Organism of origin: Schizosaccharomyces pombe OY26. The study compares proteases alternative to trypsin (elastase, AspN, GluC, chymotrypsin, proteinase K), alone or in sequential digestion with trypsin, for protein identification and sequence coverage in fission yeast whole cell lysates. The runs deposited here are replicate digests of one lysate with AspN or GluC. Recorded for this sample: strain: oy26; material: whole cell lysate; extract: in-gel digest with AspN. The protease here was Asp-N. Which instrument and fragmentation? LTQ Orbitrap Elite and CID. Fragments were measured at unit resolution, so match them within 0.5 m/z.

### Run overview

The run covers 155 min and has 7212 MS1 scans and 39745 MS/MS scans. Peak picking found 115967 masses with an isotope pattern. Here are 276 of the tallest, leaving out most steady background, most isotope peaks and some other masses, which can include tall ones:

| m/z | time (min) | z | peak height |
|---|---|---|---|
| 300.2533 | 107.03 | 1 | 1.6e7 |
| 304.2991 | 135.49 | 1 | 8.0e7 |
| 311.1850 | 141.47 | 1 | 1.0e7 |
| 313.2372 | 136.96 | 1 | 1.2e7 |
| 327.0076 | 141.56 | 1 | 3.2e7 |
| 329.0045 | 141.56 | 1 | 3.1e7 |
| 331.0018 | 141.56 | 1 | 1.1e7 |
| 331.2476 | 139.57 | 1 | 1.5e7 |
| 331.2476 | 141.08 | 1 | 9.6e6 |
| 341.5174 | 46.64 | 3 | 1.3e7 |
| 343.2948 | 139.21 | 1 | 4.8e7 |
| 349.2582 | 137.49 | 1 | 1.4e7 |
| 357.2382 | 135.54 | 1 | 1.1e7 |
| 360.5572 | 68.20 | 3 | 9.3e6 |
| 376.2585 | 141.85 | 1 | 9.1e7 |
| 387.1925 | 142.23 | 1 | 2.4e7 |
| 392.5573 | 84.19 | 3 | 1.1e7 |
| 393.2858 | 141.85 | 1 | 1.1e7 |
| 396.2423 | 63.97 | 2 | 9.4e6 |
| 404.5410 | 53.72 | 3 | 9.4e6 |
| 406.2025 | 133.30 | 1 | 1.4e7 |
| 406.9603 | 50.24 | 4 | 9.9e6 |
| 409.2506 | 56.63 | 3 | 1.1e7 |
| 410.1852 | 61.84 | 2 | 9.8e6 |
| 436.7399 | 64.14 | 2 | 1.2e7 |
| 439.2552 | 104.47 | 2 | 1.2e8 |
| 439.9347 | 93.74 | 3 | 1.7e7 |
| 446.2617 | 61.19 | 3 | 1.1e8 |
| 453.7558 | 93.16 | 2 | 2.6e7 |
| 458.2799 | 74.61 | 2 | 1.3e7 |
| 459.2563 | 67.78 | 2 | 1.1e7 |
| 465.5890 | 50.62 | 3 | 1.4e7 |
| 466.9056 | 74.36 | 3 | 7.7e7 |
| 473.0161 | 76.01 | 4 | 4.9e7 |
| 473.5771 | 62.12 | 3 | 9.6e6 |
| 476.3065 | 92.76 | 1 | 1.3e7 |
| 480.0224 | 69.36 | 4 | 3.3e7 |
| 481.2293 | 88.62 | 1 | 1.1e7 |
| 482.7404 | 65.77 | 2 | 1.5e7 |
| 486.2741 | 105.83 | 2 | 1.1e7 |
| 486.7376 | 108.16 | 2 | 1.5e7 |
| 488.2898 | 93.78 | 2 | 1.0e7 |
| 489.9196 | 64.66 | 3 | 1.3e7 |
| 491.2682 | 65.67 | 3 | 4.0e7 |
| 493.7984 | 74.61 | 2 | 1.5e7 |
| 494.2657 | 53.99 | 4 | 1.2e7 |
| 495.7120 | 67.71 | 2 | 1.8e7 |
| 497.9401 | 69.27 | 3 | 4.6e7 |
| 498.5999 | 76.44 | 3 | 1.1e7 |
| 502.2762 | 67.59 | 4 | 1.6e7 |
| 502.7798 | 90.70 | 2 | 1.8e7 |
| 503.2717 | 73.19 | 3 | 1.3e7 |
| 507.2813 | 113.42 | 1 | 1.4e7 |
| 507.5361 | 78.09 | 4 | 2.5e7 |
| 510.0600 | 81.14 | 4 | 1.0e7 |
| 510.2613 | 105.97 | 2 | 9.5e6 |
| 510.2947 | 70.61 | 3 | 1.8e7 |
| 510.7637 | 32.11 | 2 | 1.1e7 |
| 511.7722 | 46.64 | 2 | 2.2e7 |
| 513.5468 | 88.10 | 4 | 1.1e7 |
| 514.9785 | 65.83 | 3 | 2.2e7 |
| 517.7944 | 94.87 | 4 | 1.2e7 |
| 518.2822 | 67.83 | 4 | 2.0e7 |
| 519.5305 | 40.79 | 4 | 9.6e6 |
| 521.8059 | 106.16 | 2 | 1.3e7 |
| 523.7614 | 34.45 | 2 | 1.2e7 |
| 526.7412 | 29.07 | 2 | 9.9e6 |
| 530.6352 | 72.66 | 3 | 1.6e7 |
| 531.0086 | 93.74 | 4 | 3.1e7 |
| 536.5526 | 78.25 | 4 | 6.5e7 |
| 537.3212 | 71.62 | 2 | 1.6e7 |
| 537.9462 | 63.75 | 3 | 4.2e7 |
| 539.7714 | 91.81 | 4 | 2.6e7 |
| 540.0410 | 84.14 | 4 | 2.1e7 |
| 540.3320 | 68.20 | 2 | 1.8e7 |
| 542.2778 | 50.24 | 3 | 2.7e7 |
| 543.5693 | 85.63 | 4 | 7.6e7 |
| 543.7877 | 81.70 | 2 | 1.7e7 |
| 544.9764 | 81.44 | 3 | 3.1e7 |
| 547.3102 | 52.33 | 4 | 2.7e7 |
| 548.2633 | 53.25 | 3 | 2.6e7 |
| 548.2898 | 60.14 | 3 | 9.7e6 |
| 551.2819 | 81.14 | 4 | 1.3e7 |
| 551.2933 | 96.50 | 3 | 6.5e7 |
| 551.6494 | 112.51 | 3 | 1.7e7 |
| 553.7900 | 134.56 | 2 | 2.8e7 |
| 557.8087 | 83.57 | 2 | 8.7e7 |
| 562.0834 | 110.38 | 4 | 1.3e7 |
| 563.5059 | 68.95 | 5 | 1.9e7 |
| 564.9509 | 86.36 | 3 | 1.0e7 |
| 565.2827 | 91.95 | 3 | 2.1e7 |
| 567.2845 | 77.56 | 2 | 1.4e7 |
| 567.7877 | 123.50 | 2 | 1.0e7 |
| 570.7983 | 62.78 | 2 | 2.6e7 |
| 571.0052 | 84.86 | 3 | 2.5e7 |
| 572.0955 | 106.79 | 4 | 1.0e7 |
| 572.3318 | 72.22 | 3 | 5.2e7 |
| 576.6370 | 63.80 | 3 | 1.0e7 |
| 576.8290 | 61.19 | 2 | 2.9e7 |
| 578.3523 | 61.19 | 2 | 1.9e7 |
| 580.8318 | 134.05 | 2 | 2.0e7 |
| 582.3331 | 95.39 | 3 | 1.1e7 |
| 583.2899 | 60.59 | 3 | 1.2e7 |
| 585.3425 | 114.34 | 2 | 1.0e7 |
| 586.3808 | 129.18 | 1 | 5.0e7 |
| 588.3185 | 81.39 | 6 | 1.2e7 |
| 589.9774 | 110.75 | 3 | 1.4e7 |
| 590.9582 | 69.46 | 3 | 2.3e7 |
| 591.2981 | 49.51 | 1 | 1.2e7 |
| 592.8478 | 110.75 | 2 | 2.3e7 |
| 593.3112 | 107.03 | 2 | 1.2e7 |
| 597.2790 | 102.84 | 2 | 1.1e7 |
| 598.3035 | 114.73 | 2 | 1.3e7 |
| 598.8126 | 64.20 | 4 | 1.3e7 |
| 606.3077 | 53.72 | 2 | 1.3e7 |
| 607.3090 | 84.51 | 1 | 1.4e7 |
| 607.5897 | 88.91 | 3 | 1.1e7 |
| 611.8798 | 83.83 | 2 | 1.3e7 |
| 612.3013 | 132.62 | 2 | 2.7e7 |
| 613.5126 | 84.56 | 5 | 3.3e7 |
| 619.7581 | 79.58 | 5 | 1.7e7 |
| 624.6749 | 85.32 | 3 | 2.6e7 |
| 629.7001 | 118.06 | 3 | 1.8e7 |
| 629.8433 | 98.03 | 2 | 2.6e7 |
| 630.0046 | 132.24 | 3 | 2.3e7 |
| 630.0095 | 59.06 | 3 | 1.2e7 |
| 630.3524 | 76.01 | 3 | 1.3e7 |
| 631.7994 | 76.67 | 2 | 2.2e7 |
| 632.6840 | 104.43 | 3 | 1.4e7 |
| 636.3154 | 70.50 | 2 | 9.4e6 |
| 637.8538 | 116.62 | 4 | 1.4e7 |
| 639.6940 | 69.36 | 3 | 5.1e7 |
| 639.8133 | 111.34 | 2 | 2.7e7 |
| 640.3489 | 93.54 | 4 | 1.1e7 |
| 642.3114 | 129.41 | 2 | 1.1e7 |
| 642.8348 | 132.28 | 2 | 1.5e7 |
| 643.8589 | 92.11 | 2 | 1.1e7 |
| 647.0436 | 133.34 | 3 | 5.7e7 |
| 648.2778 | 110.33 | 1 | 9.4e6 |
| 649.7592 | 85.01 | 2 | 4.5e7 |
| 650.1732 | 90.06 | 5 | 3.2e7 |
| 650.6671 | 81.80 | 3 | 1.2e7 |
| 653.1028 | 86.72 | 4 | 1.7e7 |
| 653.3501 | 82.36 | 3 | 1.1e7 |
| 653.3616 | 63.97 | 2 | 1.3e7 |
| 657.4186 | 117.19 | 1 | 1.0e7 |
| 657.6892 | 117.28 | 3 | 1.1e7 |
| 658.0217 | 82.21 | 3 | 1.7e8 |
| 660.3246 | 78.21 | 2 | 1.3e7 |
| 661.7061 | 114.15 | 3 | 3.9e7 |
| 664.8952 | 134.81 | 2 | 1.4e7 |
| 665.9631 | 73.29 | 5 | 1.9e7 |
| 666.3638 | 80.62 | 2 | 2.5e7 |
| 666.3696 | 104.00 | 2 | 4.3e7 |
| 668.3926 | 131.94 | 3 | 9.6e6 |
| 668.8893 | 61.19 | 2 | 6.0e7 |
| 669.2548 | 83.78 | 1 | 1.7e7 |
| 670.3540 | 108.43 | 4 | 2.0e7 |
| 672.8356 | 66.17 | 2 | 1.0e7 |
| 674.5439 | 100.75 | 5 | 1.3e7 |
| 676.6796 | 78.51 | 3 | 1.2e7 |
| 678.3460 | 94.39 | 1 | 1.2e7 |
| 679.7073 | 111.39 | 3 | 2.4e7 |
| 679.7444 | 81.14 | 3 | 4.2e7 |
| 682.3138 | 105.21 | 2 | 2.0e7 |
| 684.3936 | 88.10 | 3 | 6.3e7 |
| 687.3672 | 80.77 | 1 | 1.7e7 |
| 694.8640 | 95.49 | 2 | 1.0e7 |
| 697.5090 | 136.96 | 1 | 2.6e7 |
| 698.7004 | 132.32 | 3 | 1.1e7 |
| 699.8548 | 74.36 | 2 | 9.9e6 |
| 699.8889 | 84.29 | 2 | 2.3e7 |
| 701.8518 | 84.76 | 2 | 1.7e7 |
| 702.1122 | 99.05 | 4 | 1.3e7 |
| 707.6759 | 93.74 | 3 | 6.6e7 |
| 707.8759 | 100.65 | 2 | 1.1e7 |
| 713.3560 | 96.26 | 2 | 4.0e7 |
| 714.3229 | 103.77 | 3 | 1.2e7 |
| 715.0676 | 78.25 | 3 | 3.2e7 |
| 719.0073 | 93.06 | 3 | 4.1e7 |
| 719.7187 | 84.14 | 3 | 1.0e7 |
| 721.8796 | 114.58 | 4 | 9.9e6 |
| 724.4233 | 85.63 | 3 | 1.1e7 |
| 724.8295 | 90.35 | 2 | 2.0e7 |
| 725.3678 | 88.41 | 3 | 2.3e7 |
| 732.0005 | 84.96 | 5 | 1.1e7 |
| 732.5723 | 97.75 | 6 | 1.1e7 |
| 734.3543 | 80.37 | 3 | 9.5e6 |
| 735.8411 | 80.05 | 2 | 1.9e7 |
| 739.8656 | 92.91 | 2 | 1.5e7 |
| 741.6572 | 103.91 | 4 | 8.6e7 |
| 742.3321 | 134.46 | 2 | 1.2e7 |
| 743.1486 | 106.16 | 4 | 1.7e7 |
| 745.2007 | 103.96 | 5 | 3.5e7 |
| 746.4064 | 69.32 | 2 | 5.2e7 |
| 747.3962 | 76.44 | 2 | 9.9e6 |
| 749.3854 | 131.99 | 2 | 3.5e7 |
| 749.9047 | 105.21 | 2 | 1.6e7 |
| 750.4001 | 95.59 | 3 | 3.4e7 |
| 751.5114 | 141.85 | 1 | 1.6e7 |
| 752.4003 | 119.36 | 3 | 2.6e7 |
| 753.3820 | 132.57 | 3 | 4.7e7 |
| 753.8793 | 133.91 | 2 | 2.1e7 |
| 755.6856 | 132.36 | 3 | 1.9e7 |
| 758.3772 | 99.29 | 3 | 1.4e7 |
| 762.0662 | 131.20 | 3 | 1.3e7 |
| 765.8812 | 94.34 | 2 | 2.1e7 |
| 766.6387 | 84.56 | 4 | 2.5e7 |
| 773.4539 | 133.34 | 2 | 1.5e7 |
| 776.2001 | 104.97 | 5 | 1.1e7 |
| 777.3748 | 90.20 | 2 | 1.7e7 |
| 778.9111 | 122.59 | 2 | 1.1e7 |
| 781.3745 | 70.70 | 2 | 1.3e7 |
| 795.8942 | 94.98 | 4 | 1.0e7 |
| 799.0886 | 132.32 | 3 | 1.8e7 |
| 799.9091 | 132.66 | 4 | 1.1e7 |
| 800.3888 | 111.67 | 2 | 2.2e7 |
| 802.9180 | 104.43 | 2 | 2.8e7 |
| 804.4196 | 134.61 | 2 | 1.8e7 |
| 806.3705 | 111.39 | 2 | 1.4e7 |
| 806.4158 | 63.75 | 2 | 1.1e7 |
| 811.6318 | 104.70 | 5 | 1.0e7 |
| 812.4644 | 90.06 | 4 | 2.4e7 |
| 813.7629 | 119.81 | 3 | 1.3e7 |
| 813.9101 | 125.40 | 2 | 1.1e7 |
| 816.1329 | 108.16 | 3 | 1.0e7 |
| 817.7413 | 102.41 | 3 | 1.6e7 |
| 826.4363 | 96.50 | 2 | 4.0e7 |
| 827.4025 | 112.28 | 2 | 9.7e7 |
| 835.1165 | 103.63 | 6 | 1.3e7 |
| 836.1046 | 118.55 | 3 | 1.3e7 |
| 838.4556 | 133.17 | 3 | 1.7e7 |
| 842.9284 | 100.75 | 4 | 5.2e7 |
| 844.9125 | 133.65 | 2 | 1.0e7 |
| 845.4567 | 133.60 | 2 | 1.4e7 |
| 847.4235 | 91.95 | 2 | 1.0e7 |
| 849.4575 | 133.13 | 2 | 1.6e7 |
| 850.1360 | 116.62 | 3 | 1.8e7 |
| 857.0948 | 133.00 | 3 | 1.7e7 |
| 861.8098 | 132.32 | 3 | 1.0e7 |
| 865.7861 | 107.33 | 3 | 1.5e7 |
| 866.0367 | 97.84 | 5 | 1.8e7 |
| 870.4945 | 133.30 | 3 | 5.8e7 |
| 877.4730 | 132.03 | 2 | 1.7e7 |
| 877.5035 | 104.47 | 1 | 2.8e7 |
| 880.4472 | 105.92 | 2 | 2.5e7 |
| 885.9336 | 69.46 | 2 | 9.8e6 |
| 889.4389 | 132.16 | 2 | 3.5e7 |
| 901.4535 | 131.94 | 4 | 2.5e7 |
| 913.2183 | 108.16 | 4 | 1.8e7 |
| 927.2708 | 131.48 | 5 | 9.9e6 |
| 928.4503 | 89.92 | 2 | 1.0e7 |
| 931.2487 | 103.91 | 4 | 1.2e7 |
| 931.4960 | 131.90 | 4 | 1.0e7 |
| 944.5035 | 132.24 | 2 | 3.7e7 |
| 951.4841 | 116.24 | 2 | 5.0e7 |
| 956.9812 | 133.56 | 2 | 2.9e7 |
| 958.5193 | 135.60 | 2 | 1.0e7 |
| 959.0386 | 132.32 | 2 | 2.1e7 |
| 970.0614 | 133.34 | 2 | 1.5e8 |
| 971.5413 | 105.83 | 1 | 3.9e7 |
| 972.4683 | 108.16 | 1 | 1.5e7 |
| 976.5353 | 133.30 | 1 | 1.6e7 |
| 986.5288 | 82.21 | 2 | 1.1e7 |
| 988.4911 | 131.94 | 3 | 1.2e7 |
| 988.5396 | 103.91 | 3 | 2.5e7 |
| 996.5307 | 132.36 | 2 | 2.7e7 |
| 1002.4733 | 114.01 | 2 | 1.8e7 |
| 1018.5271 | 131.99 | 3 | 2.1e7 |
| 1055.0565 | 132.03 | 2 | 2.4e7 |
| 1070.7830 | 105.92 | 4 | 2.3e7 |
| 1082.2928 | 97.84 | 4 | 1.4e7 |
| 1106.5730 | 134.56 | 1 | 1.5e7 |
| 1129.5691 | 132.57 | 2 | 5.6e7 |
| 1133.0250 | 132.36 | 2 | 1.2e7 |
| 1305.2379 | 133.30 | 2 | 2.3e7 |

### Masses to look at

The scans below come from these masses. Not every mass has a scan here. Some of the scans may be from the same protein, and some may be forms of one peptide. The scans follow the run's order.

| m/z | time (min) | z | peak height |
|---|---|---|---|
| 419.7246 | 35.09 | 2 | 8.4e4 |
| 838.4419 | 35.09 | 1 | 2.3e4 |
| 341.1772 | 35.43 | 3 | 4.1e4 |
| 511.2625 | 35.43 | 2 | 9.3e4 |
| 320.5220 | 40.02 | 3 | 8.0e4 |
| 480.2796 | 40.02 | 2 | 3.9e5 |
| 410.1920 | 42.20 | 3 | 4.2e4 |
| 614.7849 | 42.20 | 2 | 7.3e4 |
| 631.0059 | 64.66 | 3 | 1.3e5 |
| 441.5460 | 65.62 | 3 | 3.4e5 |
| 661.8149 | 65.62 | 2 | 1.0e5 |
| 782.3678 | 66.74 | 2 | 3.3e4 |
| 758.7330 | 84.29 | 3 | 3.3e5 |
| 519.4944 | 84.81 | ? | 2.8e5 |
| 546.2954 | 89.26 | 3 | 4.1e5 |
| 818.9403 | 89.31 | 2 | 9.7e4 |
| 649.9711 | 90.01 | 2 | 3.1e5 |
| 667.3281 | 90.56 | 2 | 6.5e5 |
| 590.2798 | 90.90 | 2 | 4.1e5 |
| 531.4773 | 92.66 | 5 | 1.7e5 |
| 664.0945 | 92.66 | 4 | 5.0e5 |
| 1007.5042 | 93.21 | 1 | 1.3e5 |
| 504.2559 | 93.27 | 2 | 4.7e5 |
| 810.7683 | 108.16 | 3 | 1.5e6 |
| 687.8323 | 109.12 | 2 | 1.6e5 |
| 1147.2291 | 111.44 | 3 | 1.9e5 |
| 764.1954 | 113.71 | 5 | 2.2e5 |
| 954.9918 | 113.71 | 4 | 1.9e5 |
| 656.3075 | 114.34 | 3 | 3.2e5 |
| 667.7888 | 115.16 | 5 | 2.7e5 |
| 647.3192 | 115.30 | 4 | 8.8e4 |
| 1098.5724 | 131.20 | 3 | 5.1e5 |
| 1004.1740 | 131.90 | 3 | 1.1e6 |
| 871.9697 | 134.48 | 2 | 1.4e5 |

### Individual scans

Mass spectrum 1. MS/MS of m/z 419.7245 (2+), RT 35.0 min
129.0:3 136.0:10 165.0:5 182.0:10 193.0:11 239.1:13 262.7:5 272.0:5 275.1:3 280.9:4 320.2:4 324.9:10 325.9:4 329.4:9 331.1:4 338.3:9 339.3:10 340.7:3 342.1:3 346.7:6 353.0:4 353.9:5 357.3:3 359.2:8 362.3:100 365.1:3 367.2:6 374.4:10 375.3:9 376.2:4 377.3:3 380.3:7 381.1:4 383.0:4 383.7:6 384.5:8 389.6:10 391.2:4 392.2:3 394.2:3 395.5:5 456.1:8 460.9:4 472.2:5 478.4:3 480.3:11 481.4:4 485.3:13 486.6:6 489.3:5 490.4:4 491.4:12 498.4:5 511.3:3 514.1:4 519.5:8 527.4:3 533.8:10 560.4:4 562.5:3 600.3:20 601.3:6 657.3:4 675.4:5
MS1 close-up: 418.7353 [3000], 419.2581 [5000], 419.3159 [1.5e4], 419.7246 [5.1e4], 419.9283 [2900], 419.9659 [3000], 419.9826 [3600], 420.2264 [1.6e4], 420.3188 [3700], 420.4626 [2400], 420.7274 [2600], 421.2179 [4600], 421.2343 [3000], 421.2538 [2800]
Annotated peaks:
182.0	y1
239.1	y2
367.2	y3
480.3	y4
362.3	y6^2
359.2	b3
472.2	b4
600.3	b5
657.3	b6
329.4	b6^2
342.1	b3-NH3
331.1	a3
136.0	Imm-Y
481.4	y4 isotope
601.3	b5 isotope
Proposed peptide: DSRIKGY (prob. 0.99)
From: Putative phospho-2-dehydro-3-deoxyheptonate aldolase (SPAC24H6.10c, Q09755)

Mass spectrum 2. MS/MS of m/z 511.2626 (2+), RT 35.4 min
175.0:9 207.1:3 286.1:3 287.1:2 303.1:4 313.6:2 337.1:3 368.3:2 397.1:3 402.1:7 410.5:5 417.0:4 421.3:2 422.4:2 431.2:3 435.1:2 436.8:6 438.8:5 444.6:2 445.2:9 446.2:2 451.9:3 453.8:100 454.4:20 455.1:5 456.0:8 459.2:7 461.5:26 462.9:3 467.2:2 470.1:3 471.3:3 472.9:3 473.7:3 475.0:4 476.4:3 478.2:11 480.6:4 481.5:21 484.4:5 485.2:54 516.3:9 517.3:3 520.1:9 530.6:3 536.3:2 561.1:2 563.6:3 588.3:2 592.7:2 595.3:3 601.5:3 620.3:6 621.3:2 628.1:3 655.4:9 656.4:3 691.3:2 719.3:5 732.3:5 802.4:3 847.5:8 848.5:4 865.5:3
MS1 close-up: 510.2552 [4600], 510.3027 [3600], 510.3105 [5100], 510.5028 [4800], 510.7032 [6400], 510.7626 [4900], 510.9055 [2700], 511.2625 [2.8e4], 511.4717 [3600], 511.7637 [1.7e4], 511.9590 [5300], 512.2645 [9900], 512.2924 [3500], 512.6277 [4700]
Annotated peaks:
303.1	y2
516.3	y4
453.8	y7^2
620.3	b5
719.3	b6
847.5	b7
655.4	y5-NH3
802.4	y6-NH3
478.2	a4
175.0	y1 or a2
445.2	y7-H2O^2 or y7-NH3^2
517.3	y4 isotope
621.3	b5 isotope
656.4	y5-NH3 isotope
848.5	b7 isotope
Proposed peptide: DSFRNVQR (prob. 0.99)
From: Protein transport protein sec24 (sec24, Q9UUI5)

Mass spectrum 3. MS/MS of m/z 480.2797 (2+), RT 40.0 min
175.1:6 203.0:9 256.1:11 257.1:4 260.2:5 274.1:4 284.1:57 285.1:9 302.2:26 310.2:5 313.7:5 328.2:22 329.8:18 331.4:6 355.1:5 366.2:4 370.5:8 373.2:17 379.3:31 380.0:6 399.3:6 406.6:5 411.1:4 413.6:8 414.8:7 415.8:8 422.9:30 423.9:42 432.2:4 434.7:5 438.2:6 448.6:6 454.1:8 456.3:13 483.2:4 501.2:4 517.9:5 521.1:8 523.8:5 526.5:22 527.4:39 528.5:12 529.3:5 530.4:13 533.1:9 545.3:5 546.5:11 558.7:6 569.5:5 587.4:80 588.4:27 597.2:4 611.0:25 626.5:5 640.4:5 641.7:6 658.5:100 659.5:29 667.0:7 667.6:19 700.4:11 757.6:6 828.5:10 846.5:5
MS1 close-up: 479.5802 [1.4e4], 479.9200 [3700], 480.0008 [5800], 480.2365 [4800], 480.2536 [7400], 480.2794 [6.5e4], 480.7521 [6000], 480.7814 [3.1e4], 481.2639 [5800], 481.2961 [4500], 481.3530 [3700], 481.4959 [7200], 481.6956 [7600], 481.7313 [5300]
Annotated peaks:
260.2	y2
530.4	y5
587.4	y6
658.5	y7
329.8	y7^2
757.6	y8
379.3	y8^2
422.9	y9^2
203.0	b2
302.2	b3
373.2	b4
501.2	b6
700.4	b8
828.5	b9
640.4	y7-H2O
284.1	b3-H2O
355.1	b4-H2O
483.2	b6-H2O
175.1	a2
274.1	a3
588.4	y6 isotope
659.5	y7 isotope
Proposed peptide: DSVAGAKAKL (prob. 0.99)
From: Putative phospho-2-dehydro-3-deoxyheptonate aldolase (SPAC24H6.10c, Q09755)

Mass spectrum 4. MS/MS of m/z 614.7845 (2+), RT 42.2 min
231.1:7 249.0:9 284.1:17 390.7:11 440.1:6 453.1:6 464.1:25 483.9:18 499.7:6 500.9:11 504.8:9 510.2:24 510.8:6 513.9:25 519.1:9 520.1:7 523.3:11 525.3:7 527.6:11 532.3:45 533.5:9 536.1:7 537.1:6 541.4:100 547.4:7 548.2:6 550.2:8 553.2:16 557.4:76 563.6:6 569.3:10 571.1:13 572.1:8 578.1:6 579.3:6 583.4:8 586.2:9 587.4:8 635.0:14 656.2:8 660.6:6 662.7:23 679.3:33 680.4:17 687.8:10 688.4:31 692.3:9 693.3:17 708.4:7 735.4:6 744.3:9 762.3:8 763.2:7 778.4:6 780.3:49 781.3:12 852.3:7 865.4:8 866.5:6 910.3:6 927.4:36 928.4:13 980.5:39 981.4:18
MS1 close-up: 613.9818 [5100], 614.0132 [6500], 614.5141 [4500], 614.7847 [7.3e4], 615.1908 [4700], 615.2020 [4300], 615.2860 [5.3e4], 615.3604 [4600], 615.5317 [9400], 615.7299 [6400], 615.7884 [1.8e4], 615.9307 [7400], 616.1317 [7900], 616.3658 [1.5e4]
Annotated peaks:
249.0	y2
693.3	y5
780.3	y6
390.7	y6^2
927.4	y7
464.1	y7^2
513.9	y8^2
557.4	y9^2
536.1	b5
692.3	b6
852.3	b7
980.5	b8
541.4	b9^2
231.1	y2-H2O
762.3	y6-H2O
910.3	y7-NH3
284.1	b3-H2O
781.3	y6 isotope
928.4	y7 isotope
981.4	b8 isotope
Proposed peptide: DSVFSRC[Carbamidomethyl]KTE (prob. 0.99)
From: Putative phospho-2-dehydro-3-deoxyheptonate aldolase (SPAC24H6.10c, Q09755)

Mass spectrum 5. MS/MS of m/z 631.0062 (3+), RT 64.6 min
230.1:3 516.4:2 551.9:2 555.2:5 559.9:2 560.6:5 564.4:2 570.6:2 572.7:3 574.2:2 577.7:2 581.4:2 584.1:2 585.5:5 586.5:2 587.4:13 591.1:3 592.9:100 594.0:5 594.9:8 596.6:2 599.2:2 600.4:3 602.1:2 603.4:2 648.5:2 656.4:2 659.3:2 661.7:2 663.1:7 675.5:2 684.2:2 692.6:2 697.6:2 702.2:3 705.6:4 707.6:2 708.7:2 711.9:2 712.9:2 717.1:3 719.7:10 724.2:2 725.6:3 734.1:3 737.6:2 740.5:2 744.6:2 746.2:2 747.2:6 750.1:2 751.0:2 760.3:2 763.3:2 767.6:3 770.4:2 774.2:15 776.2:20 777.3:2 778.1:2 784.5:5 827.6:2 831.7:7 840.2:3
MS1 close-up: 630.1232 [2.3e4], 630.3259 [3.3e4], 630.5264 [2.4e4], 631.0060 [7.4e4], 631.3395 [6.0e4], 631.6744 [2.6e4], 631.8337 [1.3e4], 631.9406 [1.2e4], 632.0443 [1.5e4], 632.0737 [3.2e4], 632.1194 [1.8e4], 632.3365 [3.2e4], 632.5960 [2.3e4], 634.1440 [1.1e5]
Annotated peaks:
230.1	y2
584.1	y10^2
663.1	y12^2
719.7	y13^2
776.2	y14^2
840.2	y15^2
592.9	y16^3
725.6	b7
587.4	b16^3 or y16-NH3^3
Proposed peptide: DPKLLGTNRESSLLHPN (prob. 0.99)
From: Protein transport protein sec24 (sec24, Q9UUI5)

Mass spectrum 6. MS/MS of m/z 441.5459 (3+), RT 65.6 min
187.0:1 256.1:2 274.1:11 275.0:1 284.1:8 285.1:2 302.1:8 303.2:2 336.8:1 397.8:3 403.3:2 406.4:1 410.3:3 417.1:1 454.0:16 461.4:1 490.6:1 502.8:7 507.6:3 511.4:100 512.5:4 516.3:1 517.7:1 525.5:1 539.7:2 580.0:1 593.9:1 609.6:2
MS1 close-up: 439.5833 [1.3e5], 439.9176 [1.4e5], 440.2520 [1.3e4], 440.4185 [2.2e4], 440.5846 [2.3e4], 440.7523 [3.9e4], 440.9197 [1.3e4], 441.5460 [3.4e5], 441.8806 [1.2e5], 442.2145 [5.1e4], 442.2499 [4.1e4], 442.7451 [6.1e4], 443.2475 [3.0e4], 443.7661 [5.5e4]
Annotated peaks:
410.3	y6^2
454.0	y7^2
511.4	y8^2
403.3	y9^3
302.1	b2
284.1	b2-H2O
274.1	a2 or y6^3
Proposed peptide: DWDSFRNVQR (prob. 0.99)
From: Protein transport protein sec24 (sec24, Q9UUI5)

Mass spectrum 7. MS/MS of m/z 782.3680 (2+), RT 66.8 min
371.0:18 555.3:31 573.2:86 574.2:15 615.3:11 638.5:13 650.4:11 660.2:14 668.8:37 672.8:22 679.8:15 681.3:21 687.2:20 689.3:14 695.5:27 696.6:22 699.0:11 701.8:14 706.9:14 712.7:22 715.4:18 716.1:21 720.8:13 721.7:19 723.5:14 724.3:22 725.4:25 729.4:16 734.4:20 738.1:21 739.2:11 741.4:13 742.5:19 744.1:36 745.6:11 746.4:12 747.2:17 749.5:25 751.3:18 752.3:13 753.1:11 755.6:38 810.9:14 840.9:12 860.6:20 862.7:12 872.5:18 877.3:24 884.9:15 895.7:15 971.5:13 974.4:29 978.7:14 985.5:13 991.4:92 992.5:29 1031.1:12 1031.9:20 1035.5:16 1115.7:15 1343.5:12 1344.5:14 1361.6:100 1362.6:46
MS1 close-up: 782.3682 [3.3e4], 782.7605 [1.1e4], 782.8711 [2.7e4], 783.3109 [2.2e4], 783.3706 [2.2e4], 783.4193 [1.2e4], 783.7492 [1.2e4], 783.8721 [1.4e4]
Annotated peaks:
573.2	y6
687.2	y7
668.8	y13^2
689.3	b6
877.3	b8
991.4	b9
1361.6	b13
974.4	b9-NH3
1343.5	b13-H2O
1344.5	b13-NH3
574.2	y6 isotope
992.5	b9 isotope
1362.6	b13 isotope
Proposed peptide: DIFAKNSTNPDGTPS (prob. 0.90)
From: RNA-binding protein rnc1 (rnc1, O74919)

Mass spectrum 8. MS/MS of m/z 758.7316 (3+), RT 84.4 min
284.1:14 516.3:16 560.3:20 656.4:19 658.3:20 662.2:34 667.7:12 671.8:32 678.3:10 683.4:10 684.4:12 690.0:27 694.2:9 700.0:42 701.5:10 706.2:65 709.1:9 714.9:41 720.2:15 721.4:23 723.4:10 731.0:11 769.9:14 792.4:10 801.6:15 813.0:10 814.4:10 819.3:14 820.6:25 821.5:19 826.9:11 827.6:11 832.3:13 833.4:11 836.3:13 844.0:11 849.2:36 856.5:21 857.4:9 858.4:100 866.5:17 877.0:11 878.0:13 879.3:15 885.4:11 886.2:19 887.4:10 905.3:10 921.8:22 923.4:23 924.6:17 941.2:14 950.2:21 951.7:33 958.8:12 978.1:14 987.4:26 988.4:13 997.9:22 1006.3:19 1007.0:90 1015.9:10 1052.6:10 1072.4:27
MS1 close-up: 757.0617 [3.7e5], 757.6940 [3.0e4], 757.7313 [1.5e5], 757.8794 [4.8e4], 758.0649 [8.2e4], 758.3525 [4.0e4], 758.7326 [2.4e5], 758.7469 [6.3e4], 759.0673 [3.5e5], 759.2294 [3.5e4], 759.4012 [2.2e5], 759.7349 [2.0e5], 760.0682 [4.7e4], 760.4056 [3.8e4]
Annotated peaks:
560.3	y5
667.7	y11^2
951.7	y17^2
987.4	y18^2
858.4	b16^2
950.2	b18^2
1007.0	b19^2
1072.4	b20^2
284.1	b3-H2O
683.4	b8-NH3
849.2	b16-H2O^2
801.6	y7 or b15^2
Proposed peptide: DSVAGAKAKLEEC[Carbamidomethyl]NKLPSIMI (prob. 0.99)
From: Putative phospho-2-dehydro-3-deoxyheptonate aldolase (SPAC24H6.10c, Q09755)

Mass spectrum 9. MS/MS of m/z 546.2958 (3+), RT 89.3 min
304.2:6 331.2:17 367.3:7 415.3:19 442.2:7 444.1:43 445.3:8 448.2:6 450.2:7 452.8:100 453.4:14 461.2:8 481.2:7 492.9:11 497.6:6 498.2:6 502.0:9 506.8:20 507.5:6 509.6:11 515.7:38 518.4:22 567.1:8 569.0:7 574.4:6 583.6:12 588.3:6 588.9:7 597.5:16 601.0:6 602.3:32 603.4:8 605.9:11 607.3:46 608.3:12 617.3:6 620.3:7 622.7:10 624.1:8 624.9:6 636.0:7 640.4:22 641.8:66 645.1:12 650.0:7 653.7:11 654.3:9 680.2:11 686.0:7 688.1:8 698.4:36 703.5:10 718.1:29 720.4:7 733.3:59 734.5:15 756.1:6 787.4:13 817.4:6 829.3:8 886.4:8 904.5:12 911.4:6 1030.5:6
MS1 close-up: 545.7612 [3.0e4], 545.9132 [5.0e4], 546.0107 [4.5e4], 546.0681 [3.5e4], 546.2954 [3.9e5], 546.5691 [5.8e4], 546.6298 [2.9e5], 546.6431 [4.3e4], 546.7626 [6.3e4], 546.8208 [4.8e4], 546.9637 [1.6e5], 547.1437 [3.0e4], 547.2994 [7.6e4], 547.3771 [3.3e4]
Annotated peaks:
331.2	y3
607.3	y5
304.2	y5^2
720.4	y6
904.5	y8
452.8	y8^2
518.4	y9^2
602.3	b6
733.3	b7
367.3	b7^2
1030.5	b10
515.7	b10^2
597.5	b11^2
653.7	b12^2
703.5	b13^2
450.2	b9-H2O^2
506.8	b10-H2O^2
461.2	a5
603.4	b6 isotope
608.3	y5 isotope
Proposed peptide: DKGSTIMPSLYLVRG (prob. 0.99)
From: Protein transport protein sec24 (sec24, Q9UUI5)

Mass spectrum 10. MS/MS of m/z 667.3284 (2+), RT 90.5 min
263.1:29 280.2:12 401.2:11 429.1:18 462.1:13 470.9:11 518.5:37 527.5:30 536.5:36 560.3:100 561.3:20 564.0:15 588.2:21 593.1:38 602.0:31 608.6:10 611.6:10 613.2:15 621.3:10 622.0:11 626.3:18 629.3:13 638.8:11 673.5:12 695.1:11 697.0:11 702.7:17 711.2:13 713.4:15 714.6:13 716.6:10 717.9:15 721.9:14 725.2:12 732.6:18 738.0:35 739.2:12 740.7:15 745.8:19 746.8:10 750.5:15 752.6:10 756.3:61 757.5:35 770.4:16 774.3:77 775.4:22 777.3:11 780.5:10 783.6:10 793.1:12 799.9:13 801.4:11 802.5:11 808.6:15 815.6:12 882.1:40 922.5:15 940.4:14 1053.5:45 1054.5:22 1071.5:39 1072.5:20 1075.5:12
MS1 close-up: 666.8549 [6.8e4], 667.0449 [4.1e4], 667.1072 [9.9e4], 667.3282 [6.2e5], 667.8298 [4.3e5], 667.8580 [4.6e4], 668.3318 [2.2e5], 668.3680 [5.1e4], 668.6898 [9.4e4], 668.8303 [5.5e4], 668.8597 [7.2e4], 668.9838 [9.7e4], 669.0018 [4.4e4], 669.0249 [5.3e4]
Relative to scan 8, the neutral mass is about 940.53 Da lighter. The peaks in common include that scan's y5. Shifted by that mass, divided by the ion's charge: that scan's b19^2 to 536.5 (b9^2 here), b20^2 to 602.0 (b10^2 here).
Annotated peaks:
263.1	y2
560.3	y5
673.5	y6
801.4	y7
1075.5	y9
774.3	b6
1071.5	b9
536.5	b9^2
602.0	b10^2
756.3	b6-H2O
940.4	b8-H2O
1053.5	b9-H2O
401.2	b3-H2O or y7^2
561.3	y5 isotope
775.4	b6 isotope
1054.5	b9-H2O isotope
1072.5	b9 isotope
Proposed peptide: EEC[Carbamidomethyl]NKLPSIMI (prob. 0.99)
From: Putative phospho-2-dehydro-3-deoxyheptonate aldolase (SPAC24H6.10c, Q09755)

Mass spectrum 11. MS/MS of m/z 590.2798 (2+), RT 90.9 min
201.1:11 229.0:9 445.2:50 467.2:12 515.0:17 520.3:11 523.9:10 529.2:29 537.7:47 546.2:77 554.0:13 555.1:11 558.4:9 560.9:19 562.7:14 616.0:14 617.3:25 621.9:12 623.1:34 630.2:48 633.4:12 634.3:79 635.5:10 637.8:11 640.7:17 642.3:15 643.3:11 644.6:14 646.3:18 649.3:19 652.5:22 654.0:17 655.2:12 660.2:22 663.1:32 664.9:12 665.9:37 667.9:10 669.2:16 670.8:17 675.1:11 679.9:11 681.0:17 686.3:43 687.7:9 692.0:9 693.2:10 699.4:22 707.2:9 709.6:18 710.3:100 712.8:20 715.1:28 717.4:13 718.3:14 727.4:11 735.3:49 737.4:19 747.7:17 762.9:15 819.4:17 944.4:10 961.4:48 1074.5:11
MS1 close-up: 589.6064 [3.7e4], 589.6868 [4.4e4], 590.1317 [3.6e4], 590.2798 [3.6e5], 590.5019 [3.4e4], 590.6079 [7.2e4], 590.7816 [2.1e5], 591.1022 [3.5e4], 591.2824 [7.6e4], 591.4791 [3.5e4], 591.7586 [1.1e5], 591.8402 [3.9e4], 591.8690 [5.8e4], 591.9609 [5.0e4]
Annotated peaks:
445.2	y4
546.2	y5
229.0	b2
634.3	b5
735.3	b6
961.4	b8
1074.5	b9
617.3	b5-NH3
717.4	b6-H2O
718.3	b6-NH3
944.4	b8-NH3
201.1	a2 or y2-H2O
Proposed peptide: DLYNQTPEIS (prob. 0.98)
From: Protein transport protein sec24 (sec24, Q9UUI5)

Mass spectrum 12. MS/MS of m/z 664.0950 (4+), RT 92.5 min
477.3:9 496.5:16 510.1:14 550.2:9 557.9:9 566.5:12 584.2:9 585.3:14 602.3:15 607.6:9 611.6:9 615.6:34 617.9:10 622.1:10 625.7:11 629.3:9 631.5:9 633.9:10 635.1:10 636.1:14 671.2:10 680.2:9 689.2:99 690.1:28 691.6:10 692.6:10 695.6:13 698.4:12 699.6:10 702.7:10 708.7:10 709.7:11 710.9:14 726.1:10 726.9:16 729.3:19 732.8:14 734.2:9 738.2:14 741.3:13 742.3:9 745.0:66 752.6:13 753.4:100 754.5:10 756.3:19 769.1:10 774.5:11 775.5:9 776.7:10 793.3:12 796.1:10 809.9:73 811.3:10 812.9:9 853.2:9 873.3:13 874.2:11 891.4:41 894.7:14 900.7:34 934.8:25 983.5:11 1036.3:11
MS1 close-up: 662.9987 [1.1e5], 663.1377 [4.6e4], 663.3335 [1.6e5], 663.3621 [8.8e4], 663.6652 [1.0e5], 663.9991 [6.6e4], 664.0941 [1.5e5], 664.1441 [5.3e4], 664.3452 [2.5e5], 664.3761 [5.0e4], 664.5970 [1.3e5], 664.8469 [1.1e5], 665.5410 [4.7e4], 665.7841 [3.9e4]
Annotated peaks:
774.5	y6
615.6	y10^2
753.4	y12^2
809.9	y13^2
891.4	y14^2
602.3	b5
873.3	b8
1036.3	b9
584.2	b5-H2O
671.2	b6-H2O
689.2	b6 or y11^2
Proposed peptide: DRSENSPSYLQFLQTLKEKVRD (prob. 0.90)
From: Protein transport protein sec24 (sec24, Q9UUI5)

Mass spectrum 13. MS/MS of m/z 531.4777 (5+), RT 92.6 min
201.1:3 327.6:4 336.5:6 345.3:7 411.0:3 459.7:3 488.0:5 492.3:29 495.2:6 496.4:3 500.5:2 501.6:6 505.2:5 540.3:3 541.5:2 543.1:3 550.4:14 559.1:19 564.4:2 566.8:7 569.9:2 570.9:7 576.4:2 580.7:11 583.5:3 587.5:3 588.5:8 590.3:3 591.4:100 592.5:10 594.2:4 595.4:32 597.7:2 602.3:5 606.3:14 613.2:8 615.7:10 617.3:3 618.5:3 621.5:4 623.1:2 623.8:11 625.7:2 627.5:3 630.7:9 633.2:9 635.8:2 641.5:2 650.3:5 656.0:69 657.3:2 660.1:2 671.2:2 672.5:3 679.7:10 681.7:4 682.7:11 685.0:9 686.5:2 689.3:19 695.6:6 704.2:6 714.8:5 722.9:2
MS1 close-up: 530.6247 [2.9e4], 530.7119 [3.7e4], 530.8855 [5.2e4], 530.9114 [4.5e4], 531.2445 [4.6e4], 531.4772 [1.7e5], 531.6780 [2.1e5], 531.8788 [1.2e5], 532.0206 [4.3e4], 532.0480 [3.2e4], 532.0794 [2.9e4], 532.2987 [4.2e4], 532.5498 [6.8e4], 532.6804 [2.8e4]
Annotated peaks:
559.1	y9^2
656.0	y16^3
685.0	y17^3
602.3	b5
689.3	b6
Proposed peptide: DRSENSPSYLQFLQTLKEKVRD (prob. 0.90)
From: Protein transport protein sec24 (sec24, Q9UUI5)

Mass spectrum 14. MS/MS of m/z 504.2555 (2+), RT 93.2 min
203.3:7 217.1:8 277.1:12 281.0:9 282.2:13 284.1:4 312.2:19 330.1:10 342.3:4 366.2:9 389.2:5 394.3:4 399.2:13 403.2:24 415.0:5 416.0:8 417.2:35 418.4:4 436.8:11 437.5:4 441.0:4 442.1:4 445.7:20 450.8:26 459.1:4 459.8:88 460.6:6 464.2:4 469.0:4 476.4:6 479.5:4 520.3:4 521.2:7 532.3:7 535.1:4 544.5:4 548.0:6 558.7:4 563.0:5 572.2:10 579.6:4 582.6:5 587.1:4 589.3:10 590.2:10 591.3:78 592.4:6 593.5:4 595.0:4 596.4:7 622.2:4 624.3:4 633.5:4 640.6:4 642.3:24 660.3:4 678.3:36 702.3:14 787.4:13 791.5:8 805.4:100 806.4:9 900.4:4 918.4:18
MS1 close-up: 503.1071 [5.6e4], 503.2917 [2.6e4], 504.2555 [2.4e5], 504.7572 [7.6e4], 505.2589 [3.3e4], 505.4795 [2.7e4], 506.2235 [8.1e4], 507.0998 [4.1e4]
Annotated peaks:
203.3	y2
366.2	y3
591.3	y5
678.3	y6
791.5	y7
217.1	b2
330.1	b3
417.2	b4
642.3	b6
805.4	b7
918.4	b8
660.3	y6-H2O
312.2	b3-H2O
399.2	b4-H2O
624.3	b6-H2O
787.4	b7-H2O
900.4	b8-H2O
389.2	a4
418.4	b4 isotope
592.4	y5 isotope
806.4	b7 isotope
Proposed peptide: DTISPQYLA (prob. 0.99)
From: Putative phospho-2-dehydro-3-deoxyheptonate aldolase (SPAC24H6.10c, Q09755)

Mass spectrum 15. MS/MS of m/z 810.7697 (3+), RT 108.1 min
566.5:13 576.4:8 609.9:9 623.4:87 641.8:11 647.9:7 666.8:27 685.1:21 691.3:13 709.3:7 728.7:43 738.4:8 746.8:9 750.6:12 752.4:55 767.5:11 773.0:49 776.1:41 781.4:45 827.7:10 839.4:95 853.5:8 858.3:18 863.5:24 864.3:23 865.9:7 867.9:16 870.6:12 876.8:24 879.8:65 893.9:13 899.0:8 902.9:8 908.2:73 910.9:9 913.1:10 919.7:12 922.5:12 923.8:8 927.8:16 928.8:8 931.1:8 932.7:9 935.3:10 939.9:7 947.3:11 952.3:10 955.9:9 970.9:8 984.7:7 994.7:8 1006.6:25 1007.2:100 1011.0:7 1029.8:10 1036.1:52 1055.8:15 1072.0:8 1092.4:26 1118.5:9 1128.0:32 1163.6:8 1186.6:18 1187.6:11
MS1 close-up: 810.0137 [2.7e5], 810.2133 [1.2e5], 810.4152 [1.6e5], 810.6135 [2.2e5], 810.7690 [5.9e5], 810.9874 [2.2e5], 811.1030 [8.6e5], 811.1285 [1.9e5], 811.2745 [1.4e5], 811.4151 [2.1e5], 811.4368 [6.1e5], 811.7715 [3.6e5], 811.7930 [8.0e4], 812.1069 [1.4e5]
Annotated peaks:
1186.6	y12
935.3	b8
566.5	b10^2
750.6	b14^2
863.5	b16^2
927.8	b17^2
1092.4	b20^2
728.7	b20^3
1128.0	b21^2
752.4	b21^3
776.1	b22^3
1187.6	y12 isotope
Proposed peptide: DSRIKGYDPVISPALIQSELAAS (prob. 0.99)
From: Putative phospho-2-dehydro-3-deoxyheptonate aldolase (SPAC24H6.10c, Q09755)

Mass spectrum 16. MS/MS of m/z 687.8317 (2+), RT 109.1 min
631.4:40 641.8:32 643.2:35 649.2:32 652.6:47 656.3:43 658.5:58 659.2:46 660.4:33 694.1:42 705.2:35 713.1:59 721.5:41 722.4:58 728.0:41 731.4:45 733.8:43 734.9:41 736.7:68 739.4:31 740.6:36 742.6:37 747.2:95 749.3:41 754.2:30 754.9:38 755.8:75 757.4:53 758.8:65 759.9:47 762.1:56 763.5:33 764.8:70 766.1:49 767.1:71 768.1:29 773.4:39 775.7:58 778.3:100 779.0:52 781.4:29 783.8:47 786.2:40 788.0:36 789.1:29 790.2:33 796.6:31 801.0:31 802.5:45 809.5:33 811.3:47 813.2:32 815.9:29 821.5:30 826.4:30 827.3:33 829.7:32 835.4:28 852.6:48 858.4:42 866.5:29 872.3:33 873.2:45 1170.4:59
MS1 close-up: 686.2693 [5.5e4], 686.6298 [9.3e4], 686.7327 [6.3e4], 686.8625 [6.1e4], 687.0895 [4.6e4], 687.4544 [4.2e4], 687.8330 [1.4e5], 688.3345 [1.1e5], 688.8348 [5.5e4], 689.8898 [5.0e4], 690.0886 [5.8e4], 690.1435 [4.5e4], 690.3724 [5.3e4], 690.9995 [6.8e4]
Annotated peaks: no ion series assigned
Proposed peptide: unidentified

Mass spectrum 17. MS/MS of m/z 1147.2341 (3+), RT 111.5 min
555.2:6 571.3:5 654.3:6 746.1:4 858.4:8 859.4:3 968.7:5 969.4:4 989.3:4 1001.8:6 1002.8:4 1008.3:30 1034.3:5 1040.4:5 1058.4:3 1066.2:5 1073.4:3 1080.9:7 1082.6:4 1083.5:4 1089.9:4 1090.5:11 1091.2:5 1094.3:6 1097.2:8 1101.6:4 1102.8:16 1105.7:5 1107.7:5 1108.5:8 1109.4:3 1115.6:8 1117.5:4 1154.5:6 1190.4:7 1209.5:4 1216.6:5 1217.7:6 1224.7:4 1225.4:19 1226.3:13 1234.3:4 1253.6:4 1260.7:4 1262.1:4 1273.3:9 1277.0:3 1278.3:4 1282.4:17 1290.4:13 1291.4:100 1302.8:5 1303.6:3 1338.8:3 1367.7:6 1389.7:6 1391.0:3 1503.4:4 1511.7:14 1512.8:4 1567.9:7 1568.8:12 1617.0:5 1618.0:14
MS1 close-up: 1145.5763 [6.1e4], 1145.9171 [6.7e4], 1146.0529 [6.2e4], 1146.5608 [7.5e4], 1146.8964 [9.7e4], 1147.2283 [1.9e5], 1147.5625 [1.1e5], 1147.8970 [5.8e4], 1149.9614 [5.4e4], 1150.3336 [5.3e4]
Annotated peaks:
858.4	y8
1108.5	y34^3
571.3	b5
968.7	b19^2
1090.5	b22^2
1225.4	b26^2
1290.4	b27^2
1389.7	b29^2
1008.3	b31^3
1567.9	b32^2
859.4	y8 isotope
Proposed peptide: DRAEVGTKSLSAQFGGMSLGADGAAAMPTNELVSV with an M+2 precursor (prob. 0.85); alternatively other (prob. 0.15)
From: Protein transport protein sec24 (sec24, Q9UUI5)

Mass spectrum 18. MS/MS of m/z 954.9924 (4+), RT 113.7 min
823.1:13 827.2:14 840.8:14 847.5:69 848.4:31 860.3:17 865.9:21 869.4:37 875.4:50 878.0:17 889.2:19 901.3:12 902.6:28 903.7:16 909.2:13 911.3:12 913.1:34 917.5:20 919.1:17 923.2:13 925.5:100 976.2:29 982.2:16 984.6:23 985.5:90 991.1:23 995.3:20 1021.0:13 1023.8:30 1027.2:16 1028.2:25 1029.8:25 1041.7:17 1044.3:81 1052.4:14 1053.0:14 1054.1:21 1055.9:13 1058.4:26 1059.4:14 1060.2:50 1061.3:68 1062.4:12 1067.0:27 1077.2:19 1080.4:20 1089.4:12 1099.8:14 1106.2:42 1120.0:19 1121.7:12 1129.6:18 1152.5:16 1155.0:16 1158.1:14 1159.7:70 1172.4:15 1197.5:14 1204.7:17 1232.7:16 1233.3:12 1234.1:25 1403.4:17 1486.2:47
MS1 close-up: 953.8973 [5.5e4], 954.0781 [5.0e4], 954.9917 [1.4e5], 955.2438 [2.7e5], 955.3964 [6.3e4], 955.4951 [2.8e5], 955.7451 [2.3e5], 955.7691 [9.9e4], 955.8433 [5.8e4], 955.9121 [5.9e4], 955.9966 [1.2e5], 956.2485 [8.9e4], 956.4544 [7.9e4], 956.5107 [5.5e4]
Annotated peaks:
847.5	y8
1029.8	y19^2
1044.3	y30^3
1106.2	y31^3
1204.7	b21^2
875.4	b24^3
913.1	b25^3
1486.2	b27^2
848.4	y8 isotope
Proposed peptide: DLIC[Carbamidomethyl]WGAIGARTTESQLHRELASGLSFPIGFKNAT (prob. 0.90)
From: Putative phospho-2-dehydro-3-deoxyheptonate aldolase (SPAC24H6.10c, Q09755)

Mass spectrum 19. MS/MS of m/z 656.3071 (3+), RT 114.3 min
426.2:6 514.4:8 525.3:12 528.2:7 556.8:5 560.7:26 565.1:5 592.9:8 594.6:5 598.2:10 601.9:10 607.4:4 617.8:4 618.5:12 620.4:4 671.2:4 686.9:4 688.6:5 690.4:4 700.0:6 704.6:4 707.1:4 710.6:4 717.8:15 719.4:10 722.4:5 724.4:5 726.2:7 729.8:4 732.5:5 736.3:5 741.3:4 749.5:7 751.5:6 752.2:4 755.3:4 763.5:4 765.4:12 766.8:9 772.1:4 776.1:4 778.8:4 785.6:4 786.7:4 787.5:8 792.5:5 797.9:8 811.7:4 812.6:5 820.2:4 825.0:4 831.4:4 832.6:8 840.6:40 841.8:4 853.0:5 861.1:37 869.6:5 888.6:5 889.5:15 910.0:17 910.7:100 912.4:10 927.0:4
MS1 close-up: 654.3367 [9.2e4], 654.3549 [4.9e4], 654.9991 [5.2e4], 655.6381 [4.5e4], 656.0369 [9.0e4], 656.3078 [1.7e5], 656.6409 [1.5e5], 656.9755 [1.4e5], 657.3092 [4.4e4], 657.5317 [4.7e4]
Annotated peaks:
618.5	y5
765.4	y6
912.4	y7
840.6	y13^2
560.7	y13^3
601.9	b10^2
787.5	b13^2
861.1	b14^2
910.7	b15^2
Proposed peptide: DGDPQLRSWFFSHFVE (prob. 0.99)
From: Protein transport protein sec24 (sec24, Q9UUI5)

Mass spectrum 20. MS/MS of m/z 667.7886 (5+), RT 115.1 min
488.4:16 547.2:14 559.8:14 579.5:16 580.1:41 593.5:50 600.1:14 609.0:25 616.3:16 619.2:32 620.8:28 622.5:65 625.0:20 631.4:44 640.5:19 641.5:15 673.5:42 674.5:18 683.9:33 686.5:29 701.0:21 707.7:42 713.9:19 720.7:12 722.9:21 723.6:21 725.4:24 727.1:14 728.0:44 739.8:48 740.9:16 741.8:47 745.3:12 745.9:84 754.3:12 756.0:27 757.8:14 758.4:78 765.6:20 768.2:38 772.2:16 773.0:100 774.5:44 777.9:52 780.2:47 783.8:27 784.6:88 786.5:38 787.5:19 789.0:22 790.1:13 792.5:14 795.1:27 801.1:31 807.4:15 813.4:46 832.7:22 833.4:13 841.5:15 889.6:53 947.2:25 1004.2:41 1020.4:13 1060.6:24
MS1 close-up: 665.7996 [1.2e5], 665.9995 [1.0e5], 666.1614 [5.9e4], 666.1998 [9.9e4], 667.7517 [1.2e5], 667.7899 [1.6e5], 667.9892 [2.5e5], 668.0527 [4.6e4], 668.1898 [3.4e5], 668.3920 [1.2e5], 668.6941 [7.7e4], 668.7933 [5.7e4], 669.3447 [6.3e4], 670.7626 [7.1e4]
Annotated peaks:
488.4	y4
616.3	y5
673.5	y6
786.5	y7
593.5	y16^3
631.4	y17^3
1020.4	b9
609.0	b11^2
722.9	b13^2
780.2	b14^2
889.6	b8 or y16^2
674.5	y6 isotope
787.5	y7 isotope
Proposed peptide: DLKAGRFTMPVIDNPLNVRINAILGKLRSL (prob. 0.99)
From: Protein transport protein sec24 (sec24, Q9UUI5)

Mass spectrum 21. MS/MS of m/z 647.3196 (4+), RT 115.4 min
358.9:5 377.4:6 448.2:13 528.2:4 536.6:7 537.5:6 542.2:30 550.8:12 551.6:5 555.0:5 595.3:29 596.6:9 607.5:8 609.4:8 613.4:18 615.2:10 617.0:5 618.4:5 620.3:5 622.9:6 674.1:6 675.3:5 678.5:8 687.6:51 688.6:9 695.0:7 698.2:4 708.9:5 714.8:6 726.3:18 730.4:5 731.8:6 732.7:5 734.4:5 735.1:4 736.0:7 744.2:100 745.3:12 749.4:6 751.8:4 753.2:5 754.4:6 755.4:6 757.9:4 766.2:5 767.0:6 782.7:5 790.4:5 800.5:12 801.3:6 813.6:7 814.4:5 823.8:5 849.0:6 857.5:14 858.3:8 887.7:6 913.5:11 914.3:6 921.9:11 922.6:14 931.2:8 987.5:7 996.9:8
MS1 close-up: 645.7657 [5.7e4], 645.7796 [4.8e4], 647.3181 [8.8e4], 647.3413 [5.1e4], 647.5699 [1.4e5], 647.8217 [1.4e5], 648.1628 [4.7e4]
Annotated peaks:
448.2	y4
595.3	y5
726.3	y6
622.9	y10^2
687.6	y11^2
800.5	y13^2
857.5	y14^2
550.8	b9^2
931.2	b15^2
996.9	b16^2
678.5	y11-H2O^2
744.2	y12^2 or b6
921.9	y15^2 or b15-H2O^2
Proposed peptide: EC[Carbamidomethyl]RQGIENLLERFQSMFATTR (prob. 0.99)
From: Protein transport protein sec24 (sec24, Q9UUI5)

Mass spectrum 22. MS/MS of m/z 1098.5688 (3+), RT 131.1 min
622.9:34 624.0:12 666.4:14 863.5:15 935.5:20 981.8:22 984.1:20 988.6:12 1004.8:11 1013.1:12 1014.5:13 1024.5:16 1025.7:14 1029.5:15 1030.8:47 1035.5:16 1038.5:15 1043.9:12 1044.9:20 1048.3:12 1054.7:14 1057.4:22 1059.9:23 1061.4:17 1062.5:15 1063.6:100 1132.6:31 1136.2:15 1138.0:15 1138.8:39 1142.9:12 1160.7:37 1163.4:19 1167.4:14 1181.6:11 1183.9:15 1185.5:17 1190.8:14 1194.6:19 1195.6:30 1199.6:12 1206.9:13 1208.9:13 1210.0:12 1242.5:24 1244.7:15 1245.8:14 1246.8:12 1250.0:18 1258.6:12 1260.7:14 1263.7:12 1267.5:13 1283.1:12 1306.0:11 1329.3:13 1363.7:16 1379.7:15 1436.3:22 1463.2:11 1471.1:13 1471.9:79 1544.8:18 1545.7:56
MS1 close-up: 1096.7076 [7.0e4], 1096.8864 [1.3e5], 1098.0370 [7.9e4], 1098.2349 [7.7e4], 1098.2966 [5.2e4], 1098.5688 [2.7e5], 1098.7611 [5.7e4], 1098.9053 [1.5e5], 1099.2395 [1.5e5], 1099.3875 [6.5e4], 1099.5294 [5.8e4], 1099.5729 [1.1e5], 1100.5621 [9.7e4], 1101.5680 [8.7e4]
Annotated peaks:
1545.7	y29^2
935.5	b8
1244.7	b11
622.9	b11^2
666.4	b12^2
1035.5	b19^2
1163.4	b22^2
1206.9	b23^2
1471.1	b28^2
1544.8	b29^2
1063.6	b30^3
1014.5	b9-H2O
863.5	b16^2 or y8-H2O
1245.8	b11 isotope
Proposed peptide: DSRIKGYDPVISPALIQSELAASDETLAFVS with an M+1 precursor (prob. 0.20); alternatively DSRIKGYDPVISPALIQ[Deamidated]SELAASDETLAFVS (prob. 0.15); alternatively other (prob. 0.65)
From: Putative phospho-2-dehydro-3-deoxyheptonate aldolase (SPAC24H6.10c, Q09755), if the peptide is right

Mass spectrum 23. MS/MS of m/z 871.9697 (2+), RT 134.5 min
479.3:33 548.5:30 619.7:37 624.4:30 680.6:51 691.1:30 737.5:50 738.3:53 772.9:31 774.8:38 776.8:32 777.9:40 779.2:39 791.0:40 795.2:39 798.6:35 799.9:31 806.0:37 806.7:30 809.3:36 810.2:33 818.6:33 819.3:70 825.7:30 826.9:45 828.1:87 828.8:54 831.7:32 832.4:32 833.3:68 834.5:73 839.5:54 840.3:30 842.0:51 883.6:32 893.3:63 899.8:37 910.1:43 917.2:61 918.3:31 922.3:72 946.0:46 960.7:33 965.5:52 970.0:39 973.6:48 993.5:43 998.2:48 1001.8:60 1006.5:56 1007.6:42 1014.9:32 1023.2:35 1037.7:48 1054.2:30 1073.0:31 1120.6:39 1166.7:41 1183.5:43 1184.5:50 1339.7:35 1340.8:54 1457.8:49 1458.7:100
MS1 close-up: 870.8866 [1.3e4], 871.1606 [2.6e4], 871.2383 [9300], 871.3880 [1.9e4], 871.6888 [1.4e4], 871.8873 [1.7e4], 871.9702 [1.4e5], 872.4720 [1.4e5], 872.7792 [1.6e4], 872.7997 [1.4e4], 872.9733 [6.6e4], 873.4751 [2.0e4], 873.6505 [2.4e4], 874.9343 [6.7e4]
Annotated peaks:
893.3	y9
1006.5	y10
1457.8	y14
624.4	b6
737.5	b7
965.5	b9
1183.5	b11
1339.7	b13
1007.6	y10 isotope
Proposed peptide: DAVPQLLIDAFGVNSLA (prob. 0.90)
From: Protein transport protein sec24 (sec24, Q9UUI5)

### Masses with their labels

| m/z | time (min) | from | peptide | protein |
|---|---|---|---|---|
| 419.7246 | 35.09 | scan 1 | DSRIKGY | SPAC24H6.10c |
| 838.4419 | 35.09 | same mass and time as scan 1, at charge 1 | DSRIKGY | SPAC24H6.10c |
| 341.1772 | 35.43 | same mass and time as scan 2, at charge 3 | DSFRNVQR | sec24 |
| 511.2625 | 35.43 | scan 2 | DSFRNVQR | sec24 |
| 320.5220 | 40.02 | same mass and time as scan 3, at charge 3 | DSVAGAKAKL | SPAC24H6.10c |
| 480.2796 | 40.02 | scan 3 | DSVAGAKAKL | SPAC24H6.10c |
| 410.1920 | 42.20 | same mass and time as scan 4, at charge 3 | DSVFSRC[Carbamidomethyl]KTE | SPAC24H6.10c |
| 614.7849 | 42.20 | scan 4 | DSVFSRC[Carbamidomethyl]KTE | SPAC24H6.10c |
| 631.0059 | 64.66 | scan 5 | DPKLLGTNRESSLLHPN | sec24 |
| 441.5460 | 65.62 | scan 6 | DWDSFRNVQR | sec24 |
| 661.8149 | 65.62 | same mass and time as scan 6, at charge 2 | DWDSFRNVQR | sec24 |
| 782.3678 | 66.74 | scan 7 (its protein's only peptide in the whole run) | DIFAKNSTNPDGTPS | rnc1 (rests on one peptide) |
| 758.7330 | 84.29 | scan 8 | DSVAGAKAKLEEC[Carbamidomethyl]NKLPSIMI | SPAC24H6.10c |
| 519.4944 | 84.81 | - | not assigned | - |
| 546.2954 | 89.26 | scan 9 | DKGSTIMPSLYLVRG | sec24 |
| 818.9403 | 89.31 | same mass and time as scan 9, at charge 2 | DKGSTIMPSLYLVRG | sec24 |
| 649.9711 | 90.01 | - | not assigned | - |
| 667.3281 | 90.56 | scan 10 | EEC[Carbamidomethyl]NKLPSIMI | SPAC24H6.10c |
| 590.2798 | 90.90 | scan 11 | DLYNQTPEIS | sec24 |
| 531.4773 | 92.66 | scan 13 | DRSENSPSYLQFLQTLKEKVRD | sec24 |
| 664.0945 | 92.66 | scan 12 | DRSENSPSYLQFLQTLKEKVRD | sec24 |
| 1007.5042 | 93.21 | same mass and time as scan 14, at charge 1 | DTISPQYLA | SPAC24H6.10c |
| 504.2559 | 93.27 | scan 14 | DTISPQYLA | SPAC24H6.10c |
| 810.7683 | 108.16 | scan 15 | DSRIKGYDPVISPALIQSELAAS | SPAC24H6.10c |
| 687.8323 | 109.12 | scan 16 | not assigned | - |
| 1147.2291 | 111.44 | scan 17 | DRAEVGTKSLSAQFGGMSLGADGAAAMPTNELVSV with an M+2 precursor | sec24 |
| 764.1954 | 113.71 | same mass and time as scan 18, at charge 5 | DLIC[Carbamidomethyl]WGAIGARTTESQLHRELASGLSFPIGFKNAT | SPAC24H6.10c |
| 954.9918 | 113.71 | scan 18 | DLIC[Carbamidomethyl]WGAIGARTTESQLHRELASGLSFPIGFKNAT | SPAC24H6.10c |
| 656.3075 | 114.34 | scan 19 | DGDPQLRSWFFSHFVE | sec24 |
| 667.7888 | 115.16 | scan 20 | DLKAGRFTMPVIDNPLNVRINAILGKLRSL | sec24 |
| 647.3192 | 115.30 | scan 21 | EC[Carbamidomethyl]RQGIENLLERFQSMFATTR | sec24 |
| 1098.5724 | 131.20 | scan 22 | DSRIKGYDPVISPALIQSELAASDETLAFVS with an M+1 precursor (only a guess) | SPAC24H6.10c, if the peptide is right |
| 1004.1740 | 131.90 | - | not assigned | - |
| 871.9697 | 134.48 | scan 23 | DAVPQLLIDAFGVNSLA | sec24 |

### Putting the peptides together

- Scans 1, 3, 4, 8, 10, 14, 15 and 18: 8 peptides of Putative phospho-2-dehydro-3-deoxyheptonate aldolase (SPAC24H6.10c, Q09755). These scans cover residues 11-43, 160-203 and 259-279 of its 368 residues. Scan 22 may belong here too.
- Scans 2, 5, 6, 9, 11, 12, 13, 17, 19, 20, 21 and 23: 11 peptides of Protein transport protein sec24 (sec24, Q9UUI5). These scans cover residues 133-177, 292-301, 417-437, 481-497 and 827-926 of its 926 residues.